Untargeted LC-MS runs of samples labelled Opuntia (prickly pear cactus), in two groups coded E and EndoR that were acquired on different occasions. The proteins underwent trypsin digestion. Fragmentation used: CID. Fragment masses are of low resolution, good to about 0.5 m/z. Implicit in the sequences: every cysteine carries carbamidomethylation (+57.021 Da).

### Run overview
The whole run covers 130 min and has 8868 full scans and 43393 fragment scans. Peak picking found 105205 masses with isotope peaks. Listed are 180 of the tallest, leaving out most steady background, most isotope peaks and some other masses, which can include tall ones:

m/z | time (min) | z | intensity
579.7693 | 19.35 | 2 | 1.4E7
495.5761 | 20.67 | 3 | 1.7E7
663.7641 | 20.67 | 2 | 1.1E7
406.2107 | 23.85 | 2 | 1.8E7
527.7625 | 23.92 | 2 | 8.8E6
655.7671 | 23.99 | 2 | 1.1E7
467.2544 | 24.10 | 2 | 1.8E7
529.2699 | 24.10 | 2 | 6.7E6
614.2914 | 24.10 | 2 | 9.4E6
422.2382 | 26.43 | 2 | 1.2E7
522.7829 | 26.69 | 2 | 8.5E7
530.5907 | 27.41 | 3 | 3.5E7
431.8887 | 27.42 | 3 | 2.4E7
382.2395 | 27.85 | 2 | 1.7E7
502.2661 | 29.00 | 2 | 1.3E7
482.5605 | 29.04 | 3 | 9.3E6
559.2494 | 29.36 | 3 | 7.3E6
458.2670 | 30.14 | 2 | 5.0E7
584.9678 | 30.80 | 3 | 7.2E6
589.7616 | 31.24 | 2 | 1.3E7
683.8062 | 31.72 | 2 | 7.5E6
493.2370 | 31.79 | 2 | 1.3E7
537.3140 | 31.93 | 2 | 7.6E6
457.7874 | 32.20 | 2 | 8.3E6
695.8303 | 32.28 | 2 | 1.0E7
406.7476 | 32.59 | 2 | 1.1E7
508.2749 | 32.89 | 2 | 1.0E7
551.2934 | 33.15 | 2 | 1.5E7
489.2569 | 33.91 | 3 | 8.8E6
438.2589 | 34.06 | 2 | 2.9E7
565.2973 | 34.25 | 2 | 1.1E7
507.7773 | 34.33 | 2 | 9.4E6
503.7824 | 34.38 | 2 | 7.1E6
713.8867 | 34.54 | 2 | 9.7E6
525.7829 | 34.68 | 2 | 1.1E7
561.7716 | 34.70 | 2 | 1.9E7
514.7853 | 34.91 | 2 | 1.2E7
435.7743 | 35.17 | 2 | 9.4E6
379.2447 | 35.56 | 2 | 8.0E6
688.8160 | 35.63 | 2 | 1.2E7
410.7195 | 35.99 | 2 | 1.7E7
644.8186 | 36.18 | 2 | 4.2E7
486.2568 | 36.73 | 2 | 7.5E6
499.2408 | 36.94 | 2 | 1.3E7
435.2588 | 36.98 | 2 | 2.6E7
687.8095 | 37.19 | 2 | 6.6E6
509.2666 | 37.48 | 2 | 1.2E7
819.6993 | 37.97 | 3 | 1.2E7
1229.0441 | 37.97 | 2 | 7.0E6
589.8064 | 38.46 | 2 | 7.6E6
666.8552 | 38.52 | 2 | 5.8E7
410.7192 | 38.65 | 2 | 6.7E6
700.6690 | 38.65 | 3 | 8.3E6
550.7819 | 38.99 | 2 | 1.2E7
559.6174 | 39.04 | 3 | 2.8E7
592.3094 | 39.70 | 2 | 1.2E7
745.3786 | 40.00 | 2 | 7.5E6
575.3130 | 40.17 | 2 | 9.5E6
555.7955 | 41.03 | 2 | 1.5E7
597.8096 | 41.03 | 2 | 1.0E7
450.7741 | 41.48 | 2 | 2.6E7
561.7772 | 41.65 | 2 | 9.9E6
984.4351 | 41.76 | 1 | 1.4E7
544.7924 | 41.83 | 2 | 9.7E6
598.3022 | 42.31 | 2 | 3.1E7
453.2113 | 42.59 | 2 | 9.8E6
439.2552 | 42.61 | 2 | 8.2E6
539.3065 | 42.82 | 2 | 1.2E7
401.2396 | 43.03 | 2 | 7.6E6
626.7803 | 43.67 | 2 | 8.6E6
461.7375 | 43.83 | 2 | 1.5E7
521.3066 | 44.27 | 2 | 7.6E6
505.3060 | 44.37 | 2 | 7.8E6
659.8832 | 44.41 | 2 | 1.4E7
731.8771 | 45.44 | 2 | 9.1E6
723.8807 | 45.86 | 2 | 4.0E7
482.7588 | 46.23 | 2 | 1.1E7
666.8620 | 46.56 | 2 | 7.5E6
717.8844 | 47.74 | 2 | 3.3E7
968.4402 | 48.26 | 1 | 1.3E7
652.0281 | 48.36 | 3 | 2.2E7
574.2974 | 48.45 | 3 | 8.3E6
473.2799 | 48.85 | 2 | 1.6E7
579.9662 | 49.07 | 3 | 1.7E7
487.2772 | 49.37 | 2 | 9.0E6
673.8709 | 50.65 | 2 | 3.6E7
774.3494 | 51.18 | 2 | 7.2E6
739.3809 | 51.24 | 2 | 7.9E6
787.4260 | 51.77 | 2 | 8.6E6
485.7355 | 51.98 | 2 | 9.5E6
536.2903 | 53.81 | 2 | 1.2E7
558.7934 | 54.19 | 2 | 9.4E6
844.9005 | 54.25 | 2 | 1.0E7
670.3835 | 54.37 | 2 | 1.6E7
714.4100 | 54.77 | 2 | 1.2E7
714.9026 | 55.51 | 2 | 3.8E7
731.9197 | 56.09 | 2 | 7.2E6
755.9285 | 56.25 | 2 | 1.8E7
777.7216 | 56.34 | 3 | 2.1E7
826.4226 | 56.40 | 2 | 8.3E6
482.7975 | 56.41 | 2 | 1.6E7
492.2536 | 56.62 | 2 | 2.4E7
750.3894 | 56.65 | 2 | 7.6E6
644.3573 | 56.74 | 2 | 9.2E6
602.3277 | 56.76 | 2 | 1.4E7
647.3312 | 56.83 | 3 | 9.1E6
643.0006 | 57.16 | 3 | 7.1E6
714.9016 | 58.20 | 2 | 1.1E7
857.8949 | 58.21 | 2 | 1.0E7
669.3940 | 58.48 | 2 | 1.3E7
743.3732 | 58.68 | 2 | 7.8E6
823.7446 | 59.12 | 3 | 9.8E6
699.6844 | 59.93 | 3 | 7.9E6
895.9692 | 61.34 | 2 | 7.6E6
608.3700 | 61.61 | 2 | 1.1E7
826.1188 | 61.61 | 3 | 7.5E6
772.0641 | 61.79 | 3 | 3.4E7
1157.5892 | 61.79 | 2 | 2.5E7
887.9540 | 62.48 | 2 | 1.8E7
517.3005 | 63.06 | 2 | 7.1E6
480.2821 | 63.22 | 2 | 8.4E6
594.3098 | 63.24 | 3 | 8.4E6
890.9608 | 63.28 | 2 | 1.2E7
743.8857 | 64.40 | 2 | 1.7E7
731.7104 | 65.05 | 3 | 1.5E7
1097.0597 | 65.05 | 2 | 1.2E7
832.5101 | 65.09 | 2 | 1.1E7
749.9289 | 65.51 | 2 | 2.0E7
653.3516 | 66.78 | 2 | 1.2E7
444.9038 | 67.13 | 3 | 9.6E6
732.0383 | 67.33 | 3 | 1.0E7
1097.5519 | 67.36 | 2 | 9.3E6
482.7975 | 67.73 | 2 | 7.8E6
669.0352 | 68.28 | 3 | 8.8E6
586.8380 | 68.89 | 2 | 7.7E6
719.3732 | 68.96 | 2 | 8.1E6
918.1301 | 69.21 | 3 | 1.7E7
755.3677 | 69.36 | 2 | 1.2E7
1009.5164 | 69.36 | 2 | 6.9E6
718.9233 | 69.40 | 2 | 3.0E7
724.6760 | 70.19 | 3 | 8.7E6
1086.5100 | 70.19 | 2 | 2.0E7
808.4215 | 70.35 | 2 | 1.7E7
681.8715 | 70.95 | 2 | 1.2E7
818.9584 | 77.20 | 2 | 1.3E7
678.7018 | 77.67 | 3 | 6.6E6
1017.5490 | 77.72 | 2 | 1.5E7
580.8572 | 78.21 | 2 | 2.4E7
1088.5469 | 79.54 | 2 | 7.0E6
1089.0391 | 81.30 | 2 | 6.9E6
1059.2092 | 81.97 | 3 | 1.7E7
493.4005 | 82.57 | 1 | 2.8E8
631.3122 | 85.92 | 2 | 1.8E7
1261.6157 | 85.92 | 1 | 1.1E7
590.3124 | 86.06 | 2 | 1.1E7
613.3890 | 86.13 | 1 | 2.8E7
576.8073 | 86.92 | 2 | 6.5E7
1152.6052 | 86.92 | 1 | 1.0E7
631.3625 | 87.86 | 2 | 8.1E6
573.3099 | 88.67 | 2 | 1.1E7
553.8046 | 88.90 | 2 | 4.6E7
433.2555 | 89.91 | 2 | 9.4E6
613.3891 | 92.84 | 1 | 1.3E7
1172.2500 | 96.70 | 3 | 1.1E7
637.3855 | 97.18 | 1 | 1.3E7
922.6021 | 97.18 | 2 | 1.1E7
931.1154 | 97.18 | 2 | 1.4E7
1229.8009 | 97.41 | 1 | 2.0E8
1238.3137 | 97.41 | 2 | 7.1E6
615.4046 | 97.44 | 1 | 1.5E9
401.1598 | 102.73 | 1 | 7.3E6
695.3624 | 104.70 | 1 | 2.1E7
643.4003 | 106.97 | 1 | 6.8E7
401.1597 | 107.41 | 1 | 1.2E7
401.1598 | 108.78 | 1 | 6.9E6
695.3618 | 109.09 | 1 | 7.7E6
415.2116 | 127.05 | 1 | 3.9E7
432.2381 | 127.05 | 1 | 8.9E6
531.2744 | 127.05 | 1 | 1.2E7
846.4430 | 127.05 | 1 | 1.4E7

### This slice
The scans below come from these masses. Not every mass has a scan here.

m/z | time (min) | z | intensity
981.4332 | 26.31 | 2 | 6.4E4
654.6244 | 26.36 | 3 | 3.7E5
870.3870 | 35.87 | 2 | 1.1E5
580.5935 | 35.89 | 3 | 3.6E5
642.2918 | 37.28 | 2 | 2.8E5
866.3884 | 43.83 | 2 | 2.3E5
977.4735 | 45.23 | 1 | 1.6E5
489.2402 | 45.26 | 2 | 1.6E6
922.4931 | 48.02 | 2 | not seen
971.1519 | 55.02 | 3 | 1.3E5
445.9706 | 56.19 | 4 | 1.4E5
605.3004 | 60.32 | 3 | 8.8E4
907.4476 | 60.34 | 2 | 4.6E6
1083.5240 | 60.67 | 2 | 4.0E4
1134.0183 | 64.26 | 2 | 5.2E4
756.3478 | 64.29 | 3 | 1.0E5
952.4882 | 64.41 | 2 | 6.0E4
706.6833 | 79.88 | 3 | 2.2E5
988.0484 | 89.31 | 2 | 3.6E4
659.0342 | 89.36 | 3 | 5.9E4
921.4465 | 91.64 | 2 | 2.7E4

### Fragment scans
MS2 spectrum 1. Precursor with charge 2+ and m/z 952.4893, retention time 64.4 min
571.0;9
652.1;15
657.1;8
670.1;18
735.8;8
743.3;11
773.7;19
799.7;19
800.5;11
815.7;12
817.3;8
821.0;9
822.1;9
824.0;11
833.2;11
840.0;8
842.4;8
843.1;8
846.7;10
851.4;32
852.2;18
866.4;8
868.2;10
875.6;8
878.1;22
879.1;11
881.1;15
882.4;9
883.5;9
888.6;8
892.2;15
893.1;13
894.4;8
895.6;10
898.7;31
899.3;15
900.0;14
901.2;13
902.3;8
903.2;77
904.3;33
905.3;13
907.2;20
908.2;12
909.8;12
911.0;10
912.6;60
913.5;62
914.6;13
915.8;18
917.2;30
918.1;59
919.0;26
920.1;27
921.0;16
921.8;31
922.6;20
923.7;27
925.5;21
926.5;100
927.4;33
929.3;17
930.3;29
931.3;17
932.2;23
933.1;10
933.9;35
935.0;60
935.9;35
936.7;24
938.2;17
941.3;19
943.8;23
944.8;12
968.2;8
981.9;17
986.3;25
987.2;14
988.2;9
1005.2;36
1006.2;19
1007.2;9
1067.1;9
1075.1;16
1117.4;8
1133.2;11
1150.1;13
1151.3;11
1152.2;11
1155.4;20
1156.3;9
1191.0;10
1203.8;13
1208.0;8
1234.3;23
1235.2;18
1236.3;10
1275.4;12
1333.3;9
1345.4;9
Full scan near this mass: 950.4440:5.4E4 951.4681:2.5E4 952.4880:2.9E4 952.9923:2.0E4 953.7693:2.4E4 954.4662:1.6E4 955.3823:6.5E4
Sequences that fit:
1. DSPTGLVTQSPSIM[+15.9949]DLVK (weak)
Fragment annotation: 821.0 -> y(7), 918.1 -> y(8), 1005.2 -> y(9), 1133.2 -> y(10), 1234.3 -> y(11), 1333.3 -> y(12), 851.4 -> y(16)^2, 571.0 -> b(6), 670.1 -> b(7), 986.3 -> b(10), 842.4 -> y(16)-18^2, 652.1 -> b(7)-18, 881.1 -> b(9)-18, 968.2 -> b(10)-18, 1152.2 -> b(12)-18, 919.0 -> y(8) 13C, 987.2 -> b(10) 13C, 1006.2 -> y(9) 13C, 1235.2 -> y(11) 13C

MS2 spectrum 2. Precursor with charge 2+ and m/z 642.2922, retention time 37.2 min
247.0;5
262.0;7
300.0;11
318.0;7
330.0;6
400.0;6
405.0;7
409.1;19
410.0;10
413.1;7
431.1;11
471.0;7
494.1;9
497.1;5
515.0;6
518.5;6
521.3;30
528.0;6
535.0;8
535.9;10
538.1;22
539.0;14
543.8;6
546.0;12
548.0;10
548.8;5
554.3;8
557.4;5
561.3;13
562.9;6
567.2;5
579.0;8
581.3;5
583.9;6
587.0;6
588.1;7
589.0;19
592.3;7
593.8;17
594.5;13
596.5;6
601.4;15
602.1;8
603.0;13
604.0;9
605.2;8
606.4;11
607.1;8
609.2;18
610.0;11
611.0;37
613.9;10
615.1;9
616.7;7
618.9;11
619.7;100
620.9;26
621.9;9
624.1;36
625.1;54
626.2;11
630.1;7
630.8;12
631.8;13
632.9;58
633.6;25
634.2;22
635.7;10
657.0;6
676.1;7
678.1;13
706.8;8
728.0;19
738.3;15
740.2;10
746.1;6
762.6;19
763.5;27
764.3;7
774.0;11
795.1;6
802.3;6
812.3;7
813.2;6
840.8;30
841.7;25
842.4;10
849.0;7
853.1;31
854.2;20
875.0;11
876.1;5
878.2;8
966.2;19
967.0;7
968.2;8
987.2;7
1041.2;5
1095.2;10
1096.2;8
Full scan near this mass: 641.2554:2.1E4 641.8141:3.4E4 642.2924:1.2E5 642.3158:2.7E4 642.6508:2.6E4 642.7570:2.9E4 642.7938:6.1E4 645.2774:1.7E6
Sequences that fit:
1. TSELDEAEFSR (very strong)
Fragment annotation: 262.0 -> y(2), 409.1 -> y(3), 538.1 -> y(4), 609.2 -> y(5), 738.3 -> y(6), 853.1 -> y(7), 966.2 -> y(8), 1095.2 -> y(9), 318.0 -> b(3), 431.1 -> b(4), 546.0 -> b(5), 746.1 -> b(7), 300.0 -> b(3)-18, 413.1 -> b(4)-18, 632.9 -> parent-18^2, 854.2 -> y(7) 13C, 967.0 -> y(8) 13C, 1096.2 -> y(9) 13C

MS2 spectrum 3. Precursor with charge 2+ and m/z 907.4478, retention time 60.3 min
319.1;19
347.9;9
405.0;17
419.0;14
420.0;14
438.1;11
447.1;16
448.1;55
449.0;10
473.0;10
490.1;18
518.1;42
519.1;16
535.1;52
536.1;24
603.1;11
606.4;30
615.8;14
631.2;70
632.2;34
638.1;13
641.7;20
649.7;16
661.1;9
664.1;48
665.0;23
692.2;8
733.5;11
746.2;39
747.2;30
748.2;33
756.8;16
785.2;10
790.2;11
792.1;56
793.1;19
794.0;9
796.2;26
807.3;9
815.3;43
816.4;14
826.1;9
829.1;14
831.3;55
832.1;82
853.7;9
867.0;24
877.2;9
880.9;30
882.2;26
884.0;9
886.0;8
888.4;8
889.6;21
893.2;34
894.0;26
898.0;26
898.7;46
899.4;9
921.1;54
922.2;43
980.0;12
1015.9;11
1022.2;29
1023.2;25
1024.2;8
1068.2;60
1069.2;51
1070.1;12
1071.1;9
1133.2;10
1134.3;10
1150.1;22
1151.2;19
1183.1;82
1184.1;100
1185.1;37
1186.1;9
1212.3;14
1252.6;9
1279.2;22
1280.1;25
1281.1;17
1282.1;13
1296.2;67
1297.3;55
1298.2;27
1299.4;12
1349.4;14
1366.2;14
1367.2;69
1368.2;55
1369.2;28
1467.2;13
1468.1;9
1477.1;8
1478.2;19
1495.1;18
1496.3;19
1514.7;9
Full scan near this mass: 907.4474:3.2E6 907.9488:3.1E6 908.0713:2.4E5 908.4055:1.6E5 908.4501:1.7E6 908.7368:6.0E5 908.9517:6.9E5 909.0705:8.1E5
Sequences that fit:
1. LAYVALDFEQESETAK (very strong)
Fragment annotation: 319.1 -> y(3), 448.1 -> y(4), 535.1 -> y(5), 664.1 -> y(6), 792.1 -> y(7), 921.1 -> y(8), 1068.2 -> y(9), 1183.1 -> y(10), 1296.2 -> y(11), 815.3 -> y(14)^2, 347.9 -> b(3), 447.1 -> b(4), 518.1 -> b(5), 631.2 -> b(6), 746.2 -> b(7), 893.2 -> b(8), 1022.2 -> b(9), 419.0 -> a(4), 490.1 -> a(5), 603.1 -> a(6), 1349.4 -> b(12)-17 or y(12)-18, 898.7 -> parent-18^2, 449.0 -> y(4) 13C, 519.1 -> b(5) 13C, 536.1 -> y(5) 13C, 632.2 -> b(6) 13C, 665.0 -> y(6) 13C, 793.1 -> y(7) 13C, 1069.2 -> y(9) 13C, 1297.3 -> y(11) 13C

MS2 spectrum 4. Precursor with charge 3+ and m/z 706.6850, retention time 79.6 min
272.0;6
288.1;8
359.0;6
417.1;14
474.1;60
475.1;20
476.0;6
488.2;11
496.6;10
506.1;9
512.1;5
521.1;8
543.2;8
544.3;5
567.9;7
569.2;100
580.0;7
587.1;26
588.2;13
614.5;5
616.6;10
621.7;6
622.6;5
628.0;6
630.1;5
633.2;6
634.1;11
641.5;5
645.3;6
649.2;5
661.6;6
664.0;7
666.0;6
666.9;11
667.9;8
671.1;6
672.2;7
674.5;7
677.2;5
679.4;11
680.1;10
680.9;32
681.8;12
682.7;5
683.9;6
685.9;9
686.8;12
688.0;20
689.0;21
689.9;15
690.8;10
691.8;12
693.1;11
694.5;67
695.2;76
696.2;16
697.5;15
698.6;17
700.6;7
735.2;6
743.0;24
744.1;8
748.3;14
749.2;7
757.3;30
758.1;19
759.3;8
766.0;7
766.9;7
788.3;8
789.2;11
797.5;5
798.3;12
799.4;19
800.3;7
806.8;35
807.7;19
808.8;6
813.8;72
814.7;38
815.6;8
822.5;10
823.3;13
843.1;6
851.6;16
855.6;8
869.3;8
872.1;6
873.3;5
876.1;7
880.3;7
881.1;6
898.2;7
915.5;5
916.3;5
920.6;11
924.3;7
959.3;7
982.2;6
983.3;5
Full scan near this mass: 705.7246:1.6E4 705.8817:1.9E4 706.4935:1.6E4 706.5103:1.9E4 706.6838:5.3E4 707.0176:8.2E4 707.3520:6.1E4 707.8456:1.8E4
Sequences that fit:
1. SLASFPQGCFFSTTIGELR (very strong)
Fragment annotation: 288.1 -> y(2), 417.1 -> y(3), 474.1 -> y(4), 587.1 -> y(5), 789.2 -> y(7), 512.1 -> y(9)^2, 694.5 -> y(12)^2, 806.8 -> y(14)^2, 272.0 -> b(3), 359.0 -> b(4), 506.1 -> b(5), 788.3 -> b(8), 851.6 -> b(16)^2, 569.2 -> y(5)-18, 488.2 -> b(5)-18, 813.8 -> b(15)-18^2, 475.1 -> y(4) 13C, 588.2 -> y(5) 13C

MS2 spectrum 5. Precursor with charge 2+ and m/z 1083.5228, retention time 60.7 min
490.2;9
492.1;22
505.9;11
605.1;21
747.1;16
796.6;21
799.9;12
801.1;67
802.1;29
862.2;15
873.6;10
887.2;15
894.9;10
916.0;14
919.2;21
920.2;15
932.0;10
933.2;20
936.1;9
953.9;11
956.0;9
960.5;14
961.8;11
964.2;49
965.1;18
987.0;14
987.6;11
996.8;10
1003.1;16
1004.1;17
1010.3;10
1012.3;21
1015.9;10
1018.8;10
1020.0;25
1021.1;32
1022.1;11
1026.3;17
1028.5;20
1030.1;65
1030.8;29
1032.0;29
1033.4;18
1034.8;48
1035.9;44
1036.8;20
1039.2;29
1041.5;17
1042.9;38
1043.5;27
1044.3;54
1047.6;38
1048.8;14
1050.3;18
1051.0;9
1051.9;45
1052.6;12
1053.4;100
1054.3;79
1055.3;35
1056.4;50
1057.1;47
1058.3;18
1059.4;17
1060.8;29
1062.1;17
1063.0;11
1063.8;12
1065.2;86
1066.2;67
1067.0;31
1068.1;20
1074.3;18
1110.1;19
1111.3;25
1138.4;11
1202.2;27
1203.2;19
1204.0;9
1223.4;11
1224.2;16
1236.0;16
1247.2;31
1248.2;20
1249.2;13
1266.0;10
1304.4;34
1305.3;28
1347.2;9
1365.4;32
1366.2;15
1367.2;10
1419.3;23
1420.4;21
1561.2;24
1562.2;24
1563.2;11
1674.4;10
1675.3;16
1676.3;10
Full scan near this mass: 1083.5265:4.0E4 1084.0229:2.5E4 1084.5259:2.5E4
Sequences that fit:
1. DGYAVVAADGPGEYPVITESR (very strong)
Fragment annotation: 492.1 -> y(4), 801.1 -> y(7), 964.2 -> y(8), 1247.2 -> y(11), 1304.4 -> y(12), 916.0 -> y(18)^2, 505.9 -> b(5), 747.1 -> b(8), 862.2 -> b(9), 919.2 -> b(10), 1365.4 -> b(14), 605.1 -> b(6) or y(5), 1074.3 -> parent-18^2, 802.1 -> y(7) 13C, 920.2 -> b(10) 13C, 965.1 -> y(8) 13C, 1248.2 -> y(11) 13C, 1305.3 -> y(12) 13C, 1366.2 -> b(14) 13C

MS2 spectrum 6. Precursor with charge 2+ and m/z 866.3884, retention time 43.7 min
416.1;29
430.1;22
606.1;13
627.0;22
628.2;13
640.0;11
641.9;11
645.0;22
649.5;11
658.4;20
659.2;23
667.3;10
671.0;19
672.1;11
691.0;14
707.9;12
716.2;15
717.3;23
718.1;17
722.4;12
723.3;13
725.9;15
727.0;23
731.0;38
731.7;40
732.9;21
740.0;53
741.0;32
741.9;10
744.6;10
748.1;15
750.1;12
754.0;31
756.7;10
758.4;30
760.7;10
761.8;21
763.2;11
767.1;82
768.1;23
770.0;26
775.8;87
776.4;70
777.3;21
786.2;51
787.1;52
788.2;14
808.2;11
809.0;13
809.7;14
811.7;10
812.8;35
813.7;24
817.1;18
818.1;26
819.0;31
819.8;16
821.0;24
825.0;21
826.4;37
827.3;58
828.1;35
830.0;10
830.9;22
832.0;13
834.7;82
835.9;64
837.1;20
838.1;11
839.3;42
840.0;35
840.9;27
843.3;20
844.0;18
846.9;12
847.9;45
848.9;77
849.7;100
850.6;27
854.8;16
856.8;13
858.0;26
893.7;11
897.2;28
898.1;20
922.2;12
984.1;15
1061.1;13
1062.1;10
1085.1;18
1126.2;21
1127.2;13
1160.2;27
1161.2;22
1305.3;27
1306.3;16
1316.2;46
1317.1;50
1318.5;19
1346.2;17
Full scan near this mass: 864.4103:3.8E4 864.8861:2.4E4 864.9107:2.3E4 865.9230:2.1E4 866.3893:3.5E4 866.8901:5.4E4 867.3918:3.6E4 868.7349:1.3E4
Sequences that fit:
1. YM[+15.9949]HGAATSPEVGVYAY (strong)
Fragment annotation: 416.1 -> y(3), 430.1 -> b(3)-18

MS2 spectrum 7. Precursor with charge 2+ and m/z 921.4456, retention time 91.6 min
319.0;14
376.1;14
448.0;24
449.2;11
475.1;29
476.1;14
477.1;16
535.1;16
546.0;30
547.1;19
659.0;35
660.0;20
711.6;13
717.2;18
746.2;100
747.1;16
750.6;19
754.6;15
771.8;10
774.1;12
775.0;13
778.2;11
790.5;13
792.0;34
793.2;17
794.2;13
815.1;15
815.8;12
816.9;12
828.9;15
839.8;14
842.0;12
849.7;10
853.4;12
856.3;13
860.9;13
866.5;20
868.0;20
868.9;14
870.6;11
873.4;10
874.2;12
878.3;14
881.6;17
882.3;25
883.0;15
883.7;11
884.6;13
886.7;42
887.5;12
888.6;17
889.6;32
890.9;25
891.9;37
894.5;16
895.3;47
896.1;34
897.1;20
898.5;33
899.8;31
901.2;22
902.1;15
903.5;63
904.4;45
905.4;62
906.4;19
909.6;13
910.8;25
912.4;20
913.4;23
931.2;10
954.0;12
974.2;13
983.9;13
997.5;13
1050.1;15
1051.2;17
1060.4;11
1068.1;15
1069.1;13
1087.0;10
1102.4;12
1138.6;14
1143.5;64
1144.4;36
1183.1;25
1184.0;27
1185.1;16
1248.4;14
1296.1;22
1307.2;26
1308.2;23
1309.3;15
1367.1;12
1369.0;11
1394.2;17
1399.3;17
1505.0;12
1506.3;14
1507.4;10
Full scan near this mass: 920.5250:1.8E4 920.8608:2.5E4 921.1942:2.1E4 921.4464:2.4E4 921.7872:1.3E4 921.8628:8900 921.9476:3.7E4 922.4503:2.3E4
Against scan 3, this peptide measures about 28.00 Da heavier. Shared peaks include that scan's y(3), y(4), y(5), y(7), y(9) and y(10). Shifted by that mass: that scan's b(3) to 376.1, b(4) to 475.1, b(5) to 546.0, b(6) to 659.0, b(7) to 774.1.
Sequences that fit:
1. [+27.9949]-LAYVALDFEQESETAK (strong)
Fragment annotation: 319.0 -> y(3), 448.0 -> y(4), 535.1 -> y(5), 792.0 -> y(7), 1068.1 -> y(9), 1183.1 -> y(10), 376.1 -> b(3), 475.1 -> b(4), 546.0 -> b(5), 659.0 -> b(6), 774.1 -> b(7), 1307.2 -> b(11), 1394.2 -> b(12), 775.0 -> y(7)-17, 746.2 -> a(7), 1050.1 -> b(9) or y(9)-18, 912.4 -> parent-18^2, 793.2 -> y(7) 13C, 1069.1 -> y(9) 13C, 1308.2 -> b(11) 13C

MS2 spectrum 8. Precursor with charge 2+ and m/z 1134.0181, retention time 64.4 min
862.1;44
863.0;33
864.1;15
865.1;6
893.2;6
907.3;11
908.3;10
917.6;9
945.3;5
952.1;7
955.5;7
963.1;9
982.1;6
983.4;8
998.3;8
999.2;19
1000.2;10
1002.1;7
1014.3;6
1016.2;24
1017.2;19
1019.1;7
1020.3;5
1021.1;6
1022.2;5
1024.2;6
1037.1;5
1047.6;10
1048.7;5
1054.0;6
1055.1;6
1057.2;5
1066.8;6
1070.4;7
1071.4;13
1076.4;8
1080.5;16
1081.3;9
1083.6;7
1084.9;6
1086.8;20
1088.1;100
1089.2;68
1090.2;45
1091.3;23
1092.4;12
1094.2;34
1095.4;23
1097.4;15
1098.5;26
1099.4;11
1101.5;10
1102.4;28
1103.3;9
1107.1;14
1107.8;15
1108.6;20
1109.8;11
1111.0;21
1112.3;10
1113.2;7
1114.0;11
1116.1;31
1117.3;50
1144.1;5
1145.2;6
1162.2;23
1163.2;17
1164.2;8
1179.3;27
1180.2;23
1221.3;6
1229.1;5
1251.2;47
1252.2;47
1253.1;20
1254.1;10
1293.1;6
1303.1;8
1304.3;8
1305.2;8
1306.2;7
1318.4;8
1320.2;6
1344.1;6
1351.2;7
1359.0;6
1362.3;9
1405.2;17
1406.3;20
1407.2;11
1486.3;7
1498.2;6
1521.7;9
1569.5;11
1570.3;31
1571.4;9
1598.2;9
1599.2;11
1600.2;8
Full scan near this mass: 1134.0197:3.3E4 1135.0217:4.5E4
Sequences that fit:
1. LNNIEVSM[+15.9949]VYPEPWCM[+15.9949]PR (strong)
Fragment annotation: 862.1 -> y(6), 1088.1 -> y(8), 1251.2 -> y(9), 1016.2 -> b(9), 1179.3 -> b(10), 1405.2 -> b(12), 998.3 -> b(9)-18, 999.2 -> b(9)-17, 1162.2 -> b(10)-17, 1000.2 -> b(9)-17 13C, 1017.2 -> b(9) 13C, 1089.2 -> y(8) 13C, 1163.2 -> b(10)-17 13C, 1180.2 -> b(10) 13C, 1252.2 -> y(9) 13C

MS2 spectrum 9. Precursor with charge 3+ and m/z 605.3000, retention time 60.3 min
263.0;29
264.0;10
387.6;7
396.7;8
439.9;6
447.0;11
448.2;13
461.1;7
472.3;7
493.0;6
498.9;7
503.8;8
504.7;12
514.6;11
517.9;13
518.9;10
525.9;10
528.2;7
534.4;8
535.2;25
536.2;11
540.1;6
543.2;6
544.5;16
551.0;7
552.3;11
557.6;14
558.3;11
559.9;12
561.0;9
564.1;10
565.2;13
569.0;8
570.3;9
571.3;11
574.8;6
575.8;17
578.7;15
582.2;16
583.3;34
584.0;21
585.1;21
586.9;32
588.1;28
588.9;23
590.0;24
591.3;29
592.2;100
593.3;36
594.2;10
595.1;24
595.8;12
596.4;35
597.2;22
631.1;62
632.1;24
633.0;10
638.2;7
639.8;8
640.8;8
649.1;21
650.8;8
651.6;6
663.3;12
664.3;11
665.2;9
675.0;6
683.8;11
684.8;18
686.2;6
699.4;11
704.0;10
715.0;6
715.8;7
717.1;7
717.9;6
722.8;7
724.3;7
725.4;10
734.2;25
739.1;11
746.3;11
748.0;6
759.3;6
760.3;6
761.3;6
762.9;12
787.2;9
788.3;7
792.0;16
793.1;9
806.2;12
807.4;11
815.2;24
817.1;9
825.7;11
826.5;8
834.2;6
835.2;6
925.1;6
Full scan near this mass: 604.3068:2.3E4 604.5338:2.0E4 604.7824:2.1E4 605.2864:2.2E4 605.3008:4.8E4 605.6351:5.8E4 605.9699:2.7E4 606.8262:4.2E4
Same neutral mass as scan 3, in a different charge state and at about the same time. Shared peaks include that scan's b(6), b(7), y(4), y(5), y(7) and y(14)^2.
Sequences that fit:
1. LAYVALDFEQESETAK (very strong)
Fragment annotation: 448.2 -> y(4), 535.2 -> y(5), 792.0 -> y(7), 461.1 -> y(8)^2, 592.2 -> y(10)^2, 815.2 -> y(14)^2, 631.1 -> b(6), 746.3 -> b(7), 575.8 -> b(10)^2, 683.8 -> b(12)^2, 583.3 -> y(10)-18^2, 447.0 -> b(4) or b(8)^2, 536.2 -> y(5) 13C, 632.1 -> b(6) 13C, 793.1 -> y(7) 13C

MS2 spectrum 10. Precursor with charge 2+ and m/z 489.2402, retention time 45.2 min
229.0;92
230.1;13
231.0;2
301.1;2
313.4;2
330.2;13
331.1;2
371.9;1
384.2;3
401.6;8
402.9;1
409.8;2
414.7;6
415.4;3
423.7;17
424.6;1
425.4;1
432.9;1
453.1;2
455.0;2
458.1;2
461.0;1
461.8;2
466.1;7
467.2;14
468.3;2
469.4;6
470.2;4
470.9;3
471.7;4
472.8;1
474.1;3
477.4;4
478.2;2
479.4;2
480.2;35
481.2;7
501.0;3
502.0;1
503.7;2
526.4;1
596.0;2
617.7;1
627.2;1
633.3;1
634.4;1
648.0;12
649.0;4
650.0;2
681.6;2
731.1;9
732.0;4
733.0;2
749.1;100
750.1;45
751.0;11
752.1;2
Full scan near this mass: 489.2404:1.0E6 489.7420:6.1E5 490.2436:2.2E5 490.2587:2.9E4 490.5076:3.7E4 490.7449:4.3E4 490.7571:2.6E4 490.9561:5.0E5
Sequences that fit:
1. YHAEFTPL (very strong)
Fragment annotation: 229.0 -> y(2), 330.2 -> y(3), 501.0 -> b(4), 648.0 -> b(5), 749.1 -> b(6), 423.7 -> b(7)^2, 731.1 -> b(6)-18, 480.2 -> parent-18^2, 502.0 -> b(4) 13C, 649.0 -> b(5) 13C, 732.0 -> b(6)-18 13C, 750.1 -> b(6) 13C

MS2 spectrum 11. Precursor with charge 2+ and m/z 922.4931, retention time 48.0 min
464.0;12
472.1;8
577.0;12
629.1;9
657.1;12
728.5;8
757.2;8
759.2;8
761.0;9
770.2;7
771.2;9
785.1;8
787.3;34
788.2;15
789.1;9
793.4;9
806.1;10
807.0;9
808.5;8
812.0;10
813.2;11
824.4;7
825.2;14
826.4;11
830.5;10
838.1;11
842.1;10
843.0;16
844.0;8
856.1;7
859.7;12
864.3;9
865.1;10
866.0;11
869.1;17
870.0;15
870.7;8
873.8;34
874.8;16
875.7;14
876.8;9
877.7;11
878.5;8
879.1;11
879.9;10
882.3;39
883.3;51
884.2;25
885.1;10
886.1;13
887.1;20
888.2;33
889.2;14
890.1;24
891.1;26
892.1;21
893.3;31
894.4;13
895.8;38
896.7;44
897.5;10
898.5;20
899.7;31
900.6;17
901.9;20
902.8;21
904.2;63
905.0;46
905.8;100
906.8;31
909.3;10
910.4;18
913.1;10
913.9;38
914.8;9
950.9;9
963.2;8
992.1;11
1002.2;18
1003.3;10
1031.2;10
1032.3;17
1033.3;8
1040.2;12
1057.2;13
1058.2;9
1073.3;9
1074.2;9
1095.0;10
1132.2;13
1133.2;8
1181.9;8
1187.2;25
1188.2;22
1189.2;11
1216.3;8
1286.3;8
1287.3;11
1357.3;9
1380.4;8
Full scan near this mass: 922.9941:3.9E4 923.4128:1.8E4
Sequences that fit:
1. GISTQAVNANTPILDTTK (very strong)
Fragment annotation: 464.0 -> y(4), 577.0 -> y(5), 787.3 -> y(7), 888.2 -> y(8), 1002.2 -> y(9), 1073.3 -> y(10), 1187.2 -> y(11), 1286.3 -> y(12), 1357.3 -> y(13), 657.1 -> b(7), 771.2 -> b(8), 842.1 -> b(9), 1057.2 -> b(11), 1380.4 -> b(14), 770.2 -> y(7)-17, 825.2 -> b(9)-17, 1040.2 -> b(11)-17, 629.1 -> a(7), 788.2 -> y(7) 13C, 889.2 -> y(8) 13C, 1003.3 -> y(9) 13C, 1058.2 -> b(11) 13C, 1188.2 -> y(11) 13C

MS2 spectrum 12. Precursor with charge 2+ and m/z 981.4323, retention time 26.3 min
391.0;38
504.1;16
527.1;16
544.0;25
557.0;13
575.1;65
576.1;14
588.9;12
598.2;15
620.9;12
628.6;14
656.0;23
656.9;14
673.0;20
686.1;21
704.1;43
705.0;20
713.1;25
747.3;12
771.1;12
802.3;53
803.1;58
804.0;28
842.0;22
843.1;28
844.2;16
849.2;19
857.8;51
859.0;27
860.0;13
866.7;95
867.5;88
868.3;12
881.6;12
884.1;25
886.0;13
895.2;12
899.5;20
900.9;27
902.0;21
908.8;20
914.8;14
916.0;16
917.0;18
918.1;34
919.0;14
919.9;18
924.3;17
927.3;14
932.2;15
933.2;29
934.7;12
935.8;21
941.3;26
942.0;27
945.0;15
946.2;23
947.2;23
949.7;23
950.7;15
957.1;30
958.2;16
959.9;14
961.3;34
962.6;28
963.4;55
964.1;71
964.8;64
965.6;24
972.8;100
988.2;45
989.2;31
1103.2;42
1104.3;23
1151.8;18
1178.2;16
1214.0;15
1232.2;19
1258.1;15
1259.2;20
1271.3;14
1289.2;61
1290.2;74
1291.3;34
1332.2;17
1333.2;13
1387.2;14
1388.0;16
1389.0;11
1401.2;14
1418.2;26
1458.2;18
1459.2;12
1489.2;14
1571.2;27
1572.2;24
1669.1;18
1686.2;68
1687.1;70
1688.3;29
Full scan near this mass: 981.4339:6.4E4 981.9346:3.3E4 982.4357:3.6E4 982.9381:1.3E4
Sequences that fit:
1. NDENAEGEDGKVEAIDEK (very strong)
Fragment annotation: 391.0 -> y(3), 504.1 -> y(4), 575.1 -> y(5), 704.1 -> y(6), 803.1 -> y(7), 988.2 -> y(9), 1103.2 -> y(10), 1232.2 -> y(11), 1289.2 -> y(12), 802.3 -> y(15)^2, 866.7 -> y(16)^2, 924.3 -> y(17)^2, 544.0 -> b(5), 673.0 -> b(6), 1258.1 -> b(12), 1387.2 -> b(13), 1458.2 -> b(14), 557.0 -> y(5)-18, 686.1 -> y(6)-18, 527.1 -> b(5)-17, 656.0 -> b(6)-17, 713.1 -> b(7)-17, 842.0 -> b(8)-17, 957.1 -> b(9)-17, 576.1 -> y(5) 13C, 705.0 -> y(6) 13C, 804.0 -> y(7) 13C, 958.2 -> b(9)-17 13C, 989.2 -> y(9) 13C, 1104.3 -> y(10) 13C, 1459.2 -> b(14) 13C

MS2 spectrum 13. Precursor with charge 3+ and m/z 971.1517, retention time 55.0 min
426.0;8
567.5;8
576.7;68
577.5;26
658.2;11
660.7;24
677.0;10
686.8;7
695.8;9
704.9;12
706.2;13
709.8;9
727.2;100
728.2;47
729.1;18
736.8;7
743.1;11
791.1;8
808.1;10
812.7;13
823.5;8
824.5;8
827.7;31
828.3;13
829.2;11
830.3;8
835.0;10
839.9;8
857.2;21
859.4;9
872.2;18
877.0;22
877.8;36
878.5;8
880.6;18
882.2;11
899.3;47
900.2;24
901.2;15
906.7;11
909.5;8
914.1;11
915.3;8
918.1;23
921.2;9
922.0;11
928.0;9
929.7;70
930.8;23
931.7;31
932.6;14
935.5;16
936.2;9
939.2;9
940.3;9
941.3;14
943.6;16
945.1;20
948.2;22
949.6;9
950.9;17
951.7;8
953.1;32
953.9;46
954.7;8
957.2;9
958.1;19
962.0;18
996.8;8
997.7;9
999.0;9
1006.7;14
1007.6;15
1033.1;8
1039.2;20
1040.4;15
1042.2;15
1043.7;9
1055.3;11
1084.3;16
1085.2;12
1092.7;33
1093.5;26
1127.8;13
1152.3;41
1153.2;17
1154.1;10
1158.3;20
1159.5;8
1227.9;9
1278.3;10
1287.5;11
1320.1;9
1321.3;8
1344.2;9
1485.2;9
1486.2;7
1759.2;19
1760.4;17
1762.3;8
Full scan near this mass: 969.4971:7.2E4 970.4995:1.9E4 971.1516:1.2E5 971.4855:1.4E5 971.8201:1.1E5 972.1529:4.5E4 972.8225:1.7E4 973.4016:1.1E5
Sequences that fit:
1. ISGVTAEGSGVTVEGCAP[+15.9949]APGVATPPLADSK (very weak)
Fragment annotation: 727.2 -> y(7), 828.3 -> y(8), 899.3 -> y(9), 1055.3 -> y(11), 1152.3 -> y(12), 576.7 -> y(12)^2, 812.7 -> y(17)^2, 877.8 -> y(18)^2, 1127.8 -> y(24)^2, 1227.9 -> y(26)^2, 1278.3 -> y(27)^2, 658.2 -> b(7), 1158.3 -> b(13), 1287.5 -> b(14), 957.2 -> b(21)^2, 1006.7 -> b(22)^2, 1092.7 -> b(24)^2, 882.2 -> y(9)-17, 948.2 -> b(21)-18^2, 997.7 -> b(22)-18^2, 1033.1 -> b(23)-18^2, 728.2 -> y(7) 13C, 900.2 -> y(9) 13C, 1153.2 -> y(12) 13C

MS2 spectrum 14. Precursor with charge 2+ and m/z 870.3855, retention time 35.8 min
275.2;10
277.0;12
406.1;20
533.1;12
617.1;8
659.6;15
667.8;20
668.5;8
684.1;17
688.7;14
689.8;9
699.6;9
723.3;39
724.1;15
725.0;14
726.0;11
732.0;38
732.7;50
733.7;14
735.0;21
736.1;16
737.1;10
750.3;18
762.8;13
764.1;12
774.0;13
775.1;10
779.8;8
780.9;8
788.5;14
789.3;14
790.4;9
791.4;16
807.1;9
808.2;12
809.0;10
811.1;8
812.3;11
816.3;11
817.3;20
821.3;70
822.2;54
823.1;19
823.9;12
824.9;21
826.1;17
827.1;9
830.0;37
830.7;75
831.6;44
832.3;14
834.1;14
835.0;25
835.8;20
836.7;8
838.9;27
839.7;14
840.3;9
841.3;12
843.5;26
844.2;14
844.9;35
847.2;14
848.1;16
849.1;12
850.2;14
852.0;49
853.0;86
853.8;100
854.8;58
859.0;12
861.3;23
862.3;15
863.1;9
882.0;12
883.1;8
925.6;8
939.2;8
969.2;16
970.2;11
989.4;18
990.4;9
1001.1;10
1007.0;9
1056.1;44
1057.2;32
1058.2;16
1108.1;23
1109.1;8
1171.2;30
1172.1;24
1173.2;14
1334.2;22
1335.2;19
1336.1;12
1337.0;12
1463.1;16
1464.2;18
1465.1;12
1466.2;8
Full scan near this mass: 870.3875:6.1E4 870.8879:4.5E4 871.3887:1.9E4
Sequences that fit:
1. YIEYDSSFSDEEKK (strong)
Fragment annotation: 533.1 -> y(4), 735.0 -> y(6), 882.0 -> y(7), 969.2 -> y(8), 1056.1 -> y(9), 1171.2 -> y(10), 1334.2 -> y(11), 667.8 -> y(11)^2, 732.7 -> y(12)^2, 277.0 -> b(2), 406.1 -> b(3), 684.1 -> b(5), 861.3 -> parent-18^2, 883.1 -> y(7) 13C, 970.2 -> y(8) 13C, 1057.2 -> y(9) 13C, 1172.1 -> y(10) 13C, 1335.2 -> y(11) 13C

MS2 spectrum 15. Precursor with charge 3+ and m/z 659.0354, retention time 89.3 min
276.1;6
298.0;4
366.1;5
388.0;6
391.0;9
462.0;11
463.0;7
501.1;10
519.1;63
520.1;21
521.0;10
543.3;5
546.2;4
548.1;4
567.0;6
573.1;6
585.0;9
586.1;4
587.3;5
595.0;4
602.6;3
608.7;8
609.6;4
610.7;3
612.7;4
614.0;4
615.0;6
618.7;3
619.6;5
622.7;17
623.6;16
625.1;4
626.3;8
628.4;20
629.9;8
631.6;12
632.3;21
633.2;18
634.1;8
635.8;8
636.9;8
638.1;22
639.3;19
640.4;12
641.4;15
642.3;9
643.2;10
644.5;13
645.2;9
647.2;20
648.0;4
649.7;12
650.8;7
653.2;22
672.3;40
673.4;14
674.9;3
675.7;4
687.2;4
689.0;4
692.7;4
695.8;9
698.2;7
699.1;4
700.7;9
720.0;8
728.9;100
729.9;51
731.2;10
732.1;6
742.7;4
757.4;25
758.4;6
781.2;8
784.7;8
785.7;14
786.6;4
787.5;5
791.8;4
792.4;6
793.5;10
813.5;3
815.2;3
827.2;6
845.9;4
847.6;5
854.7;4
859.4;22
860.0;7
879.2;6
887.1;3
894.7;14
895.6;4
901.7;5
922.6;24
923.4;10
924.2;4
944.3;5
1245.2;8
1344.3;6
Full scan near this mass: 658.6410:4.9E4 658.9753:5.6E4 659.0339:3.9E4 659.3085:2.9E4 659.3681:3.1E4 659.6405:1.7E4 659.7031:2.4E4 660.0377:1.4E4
Sequences that fit:
1. TTIVGLIFQDGVVLGADTR (very strong)
Fragment annotation: 276.1 -> y(2), 391.0 -> y(3), 519.1 -> y(5), 632.3 -> y(6), 731.2 -> y(7), 695.8 -> y(13)^2, 887.1 -> y(17)^2, 672.3 -> b(13)^2, 728.9 -> b(14)^2, 757.4 -> b(15)^2, 653.2 -> parent-18^3, 520.1 -> y(5) 13C, 732.1 -> y(7) 13C

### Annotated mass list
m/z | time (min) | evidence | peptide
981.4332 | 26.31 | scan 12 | NDENAEGEDGKVEAIDEK
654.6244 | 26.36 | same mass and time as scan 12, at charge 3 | NDENAEGEDGKVEAIDEK
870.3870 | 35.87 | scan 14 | YIEYDSSFSDEEKK
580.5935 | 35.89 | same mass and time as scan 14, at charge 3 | YIEYDSSFSDEEKK
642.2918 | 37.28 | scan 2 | TSELDEAEFSR
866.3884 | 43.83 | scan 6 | YM[+15.9949]HGAATSPEVGVYAY
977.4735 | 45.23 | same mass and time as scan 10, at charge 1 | YHAEFTPL
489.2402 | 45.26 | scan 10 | YHAEFTPL
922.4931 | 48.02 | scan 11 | GISTQAVNANTPILDTTK
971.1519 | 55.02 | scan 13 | ISGVTAEGSGVTVEGCAP[+15.9949]APGVATPPLADSK (only a guess)
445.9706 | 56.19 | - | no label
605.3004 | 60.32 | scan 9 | LAYVALDFEQESETAK
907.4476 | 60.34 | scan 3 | LAYVALDFEQESETAK
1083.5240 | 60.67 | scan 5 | DGYAVVAADGPGEYPVITESR
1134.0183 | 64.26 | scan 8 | LNNIEVSM[+15.9949]VYPEPWCM[+15.9949]PR
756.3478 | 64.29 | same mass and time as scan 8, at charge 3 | LNNIEVSM[+15.9949]VYPEPWCM[+15.9949]PR
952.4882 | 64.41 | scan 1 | DSPTGLVTQSPSIM[+15.9949]DLVK (only a guess)
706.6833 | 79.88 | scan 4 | SLASFPQGCFFSTTIGELR
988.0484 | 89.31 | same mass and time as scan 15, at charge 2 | TTIVGLIFQDGVVLGADTR
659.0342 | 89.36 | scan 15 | TTIVGLIFQDGVVLGADTR
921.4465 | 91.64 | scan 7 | [+27.9949]-LAYVALDFEQESETAK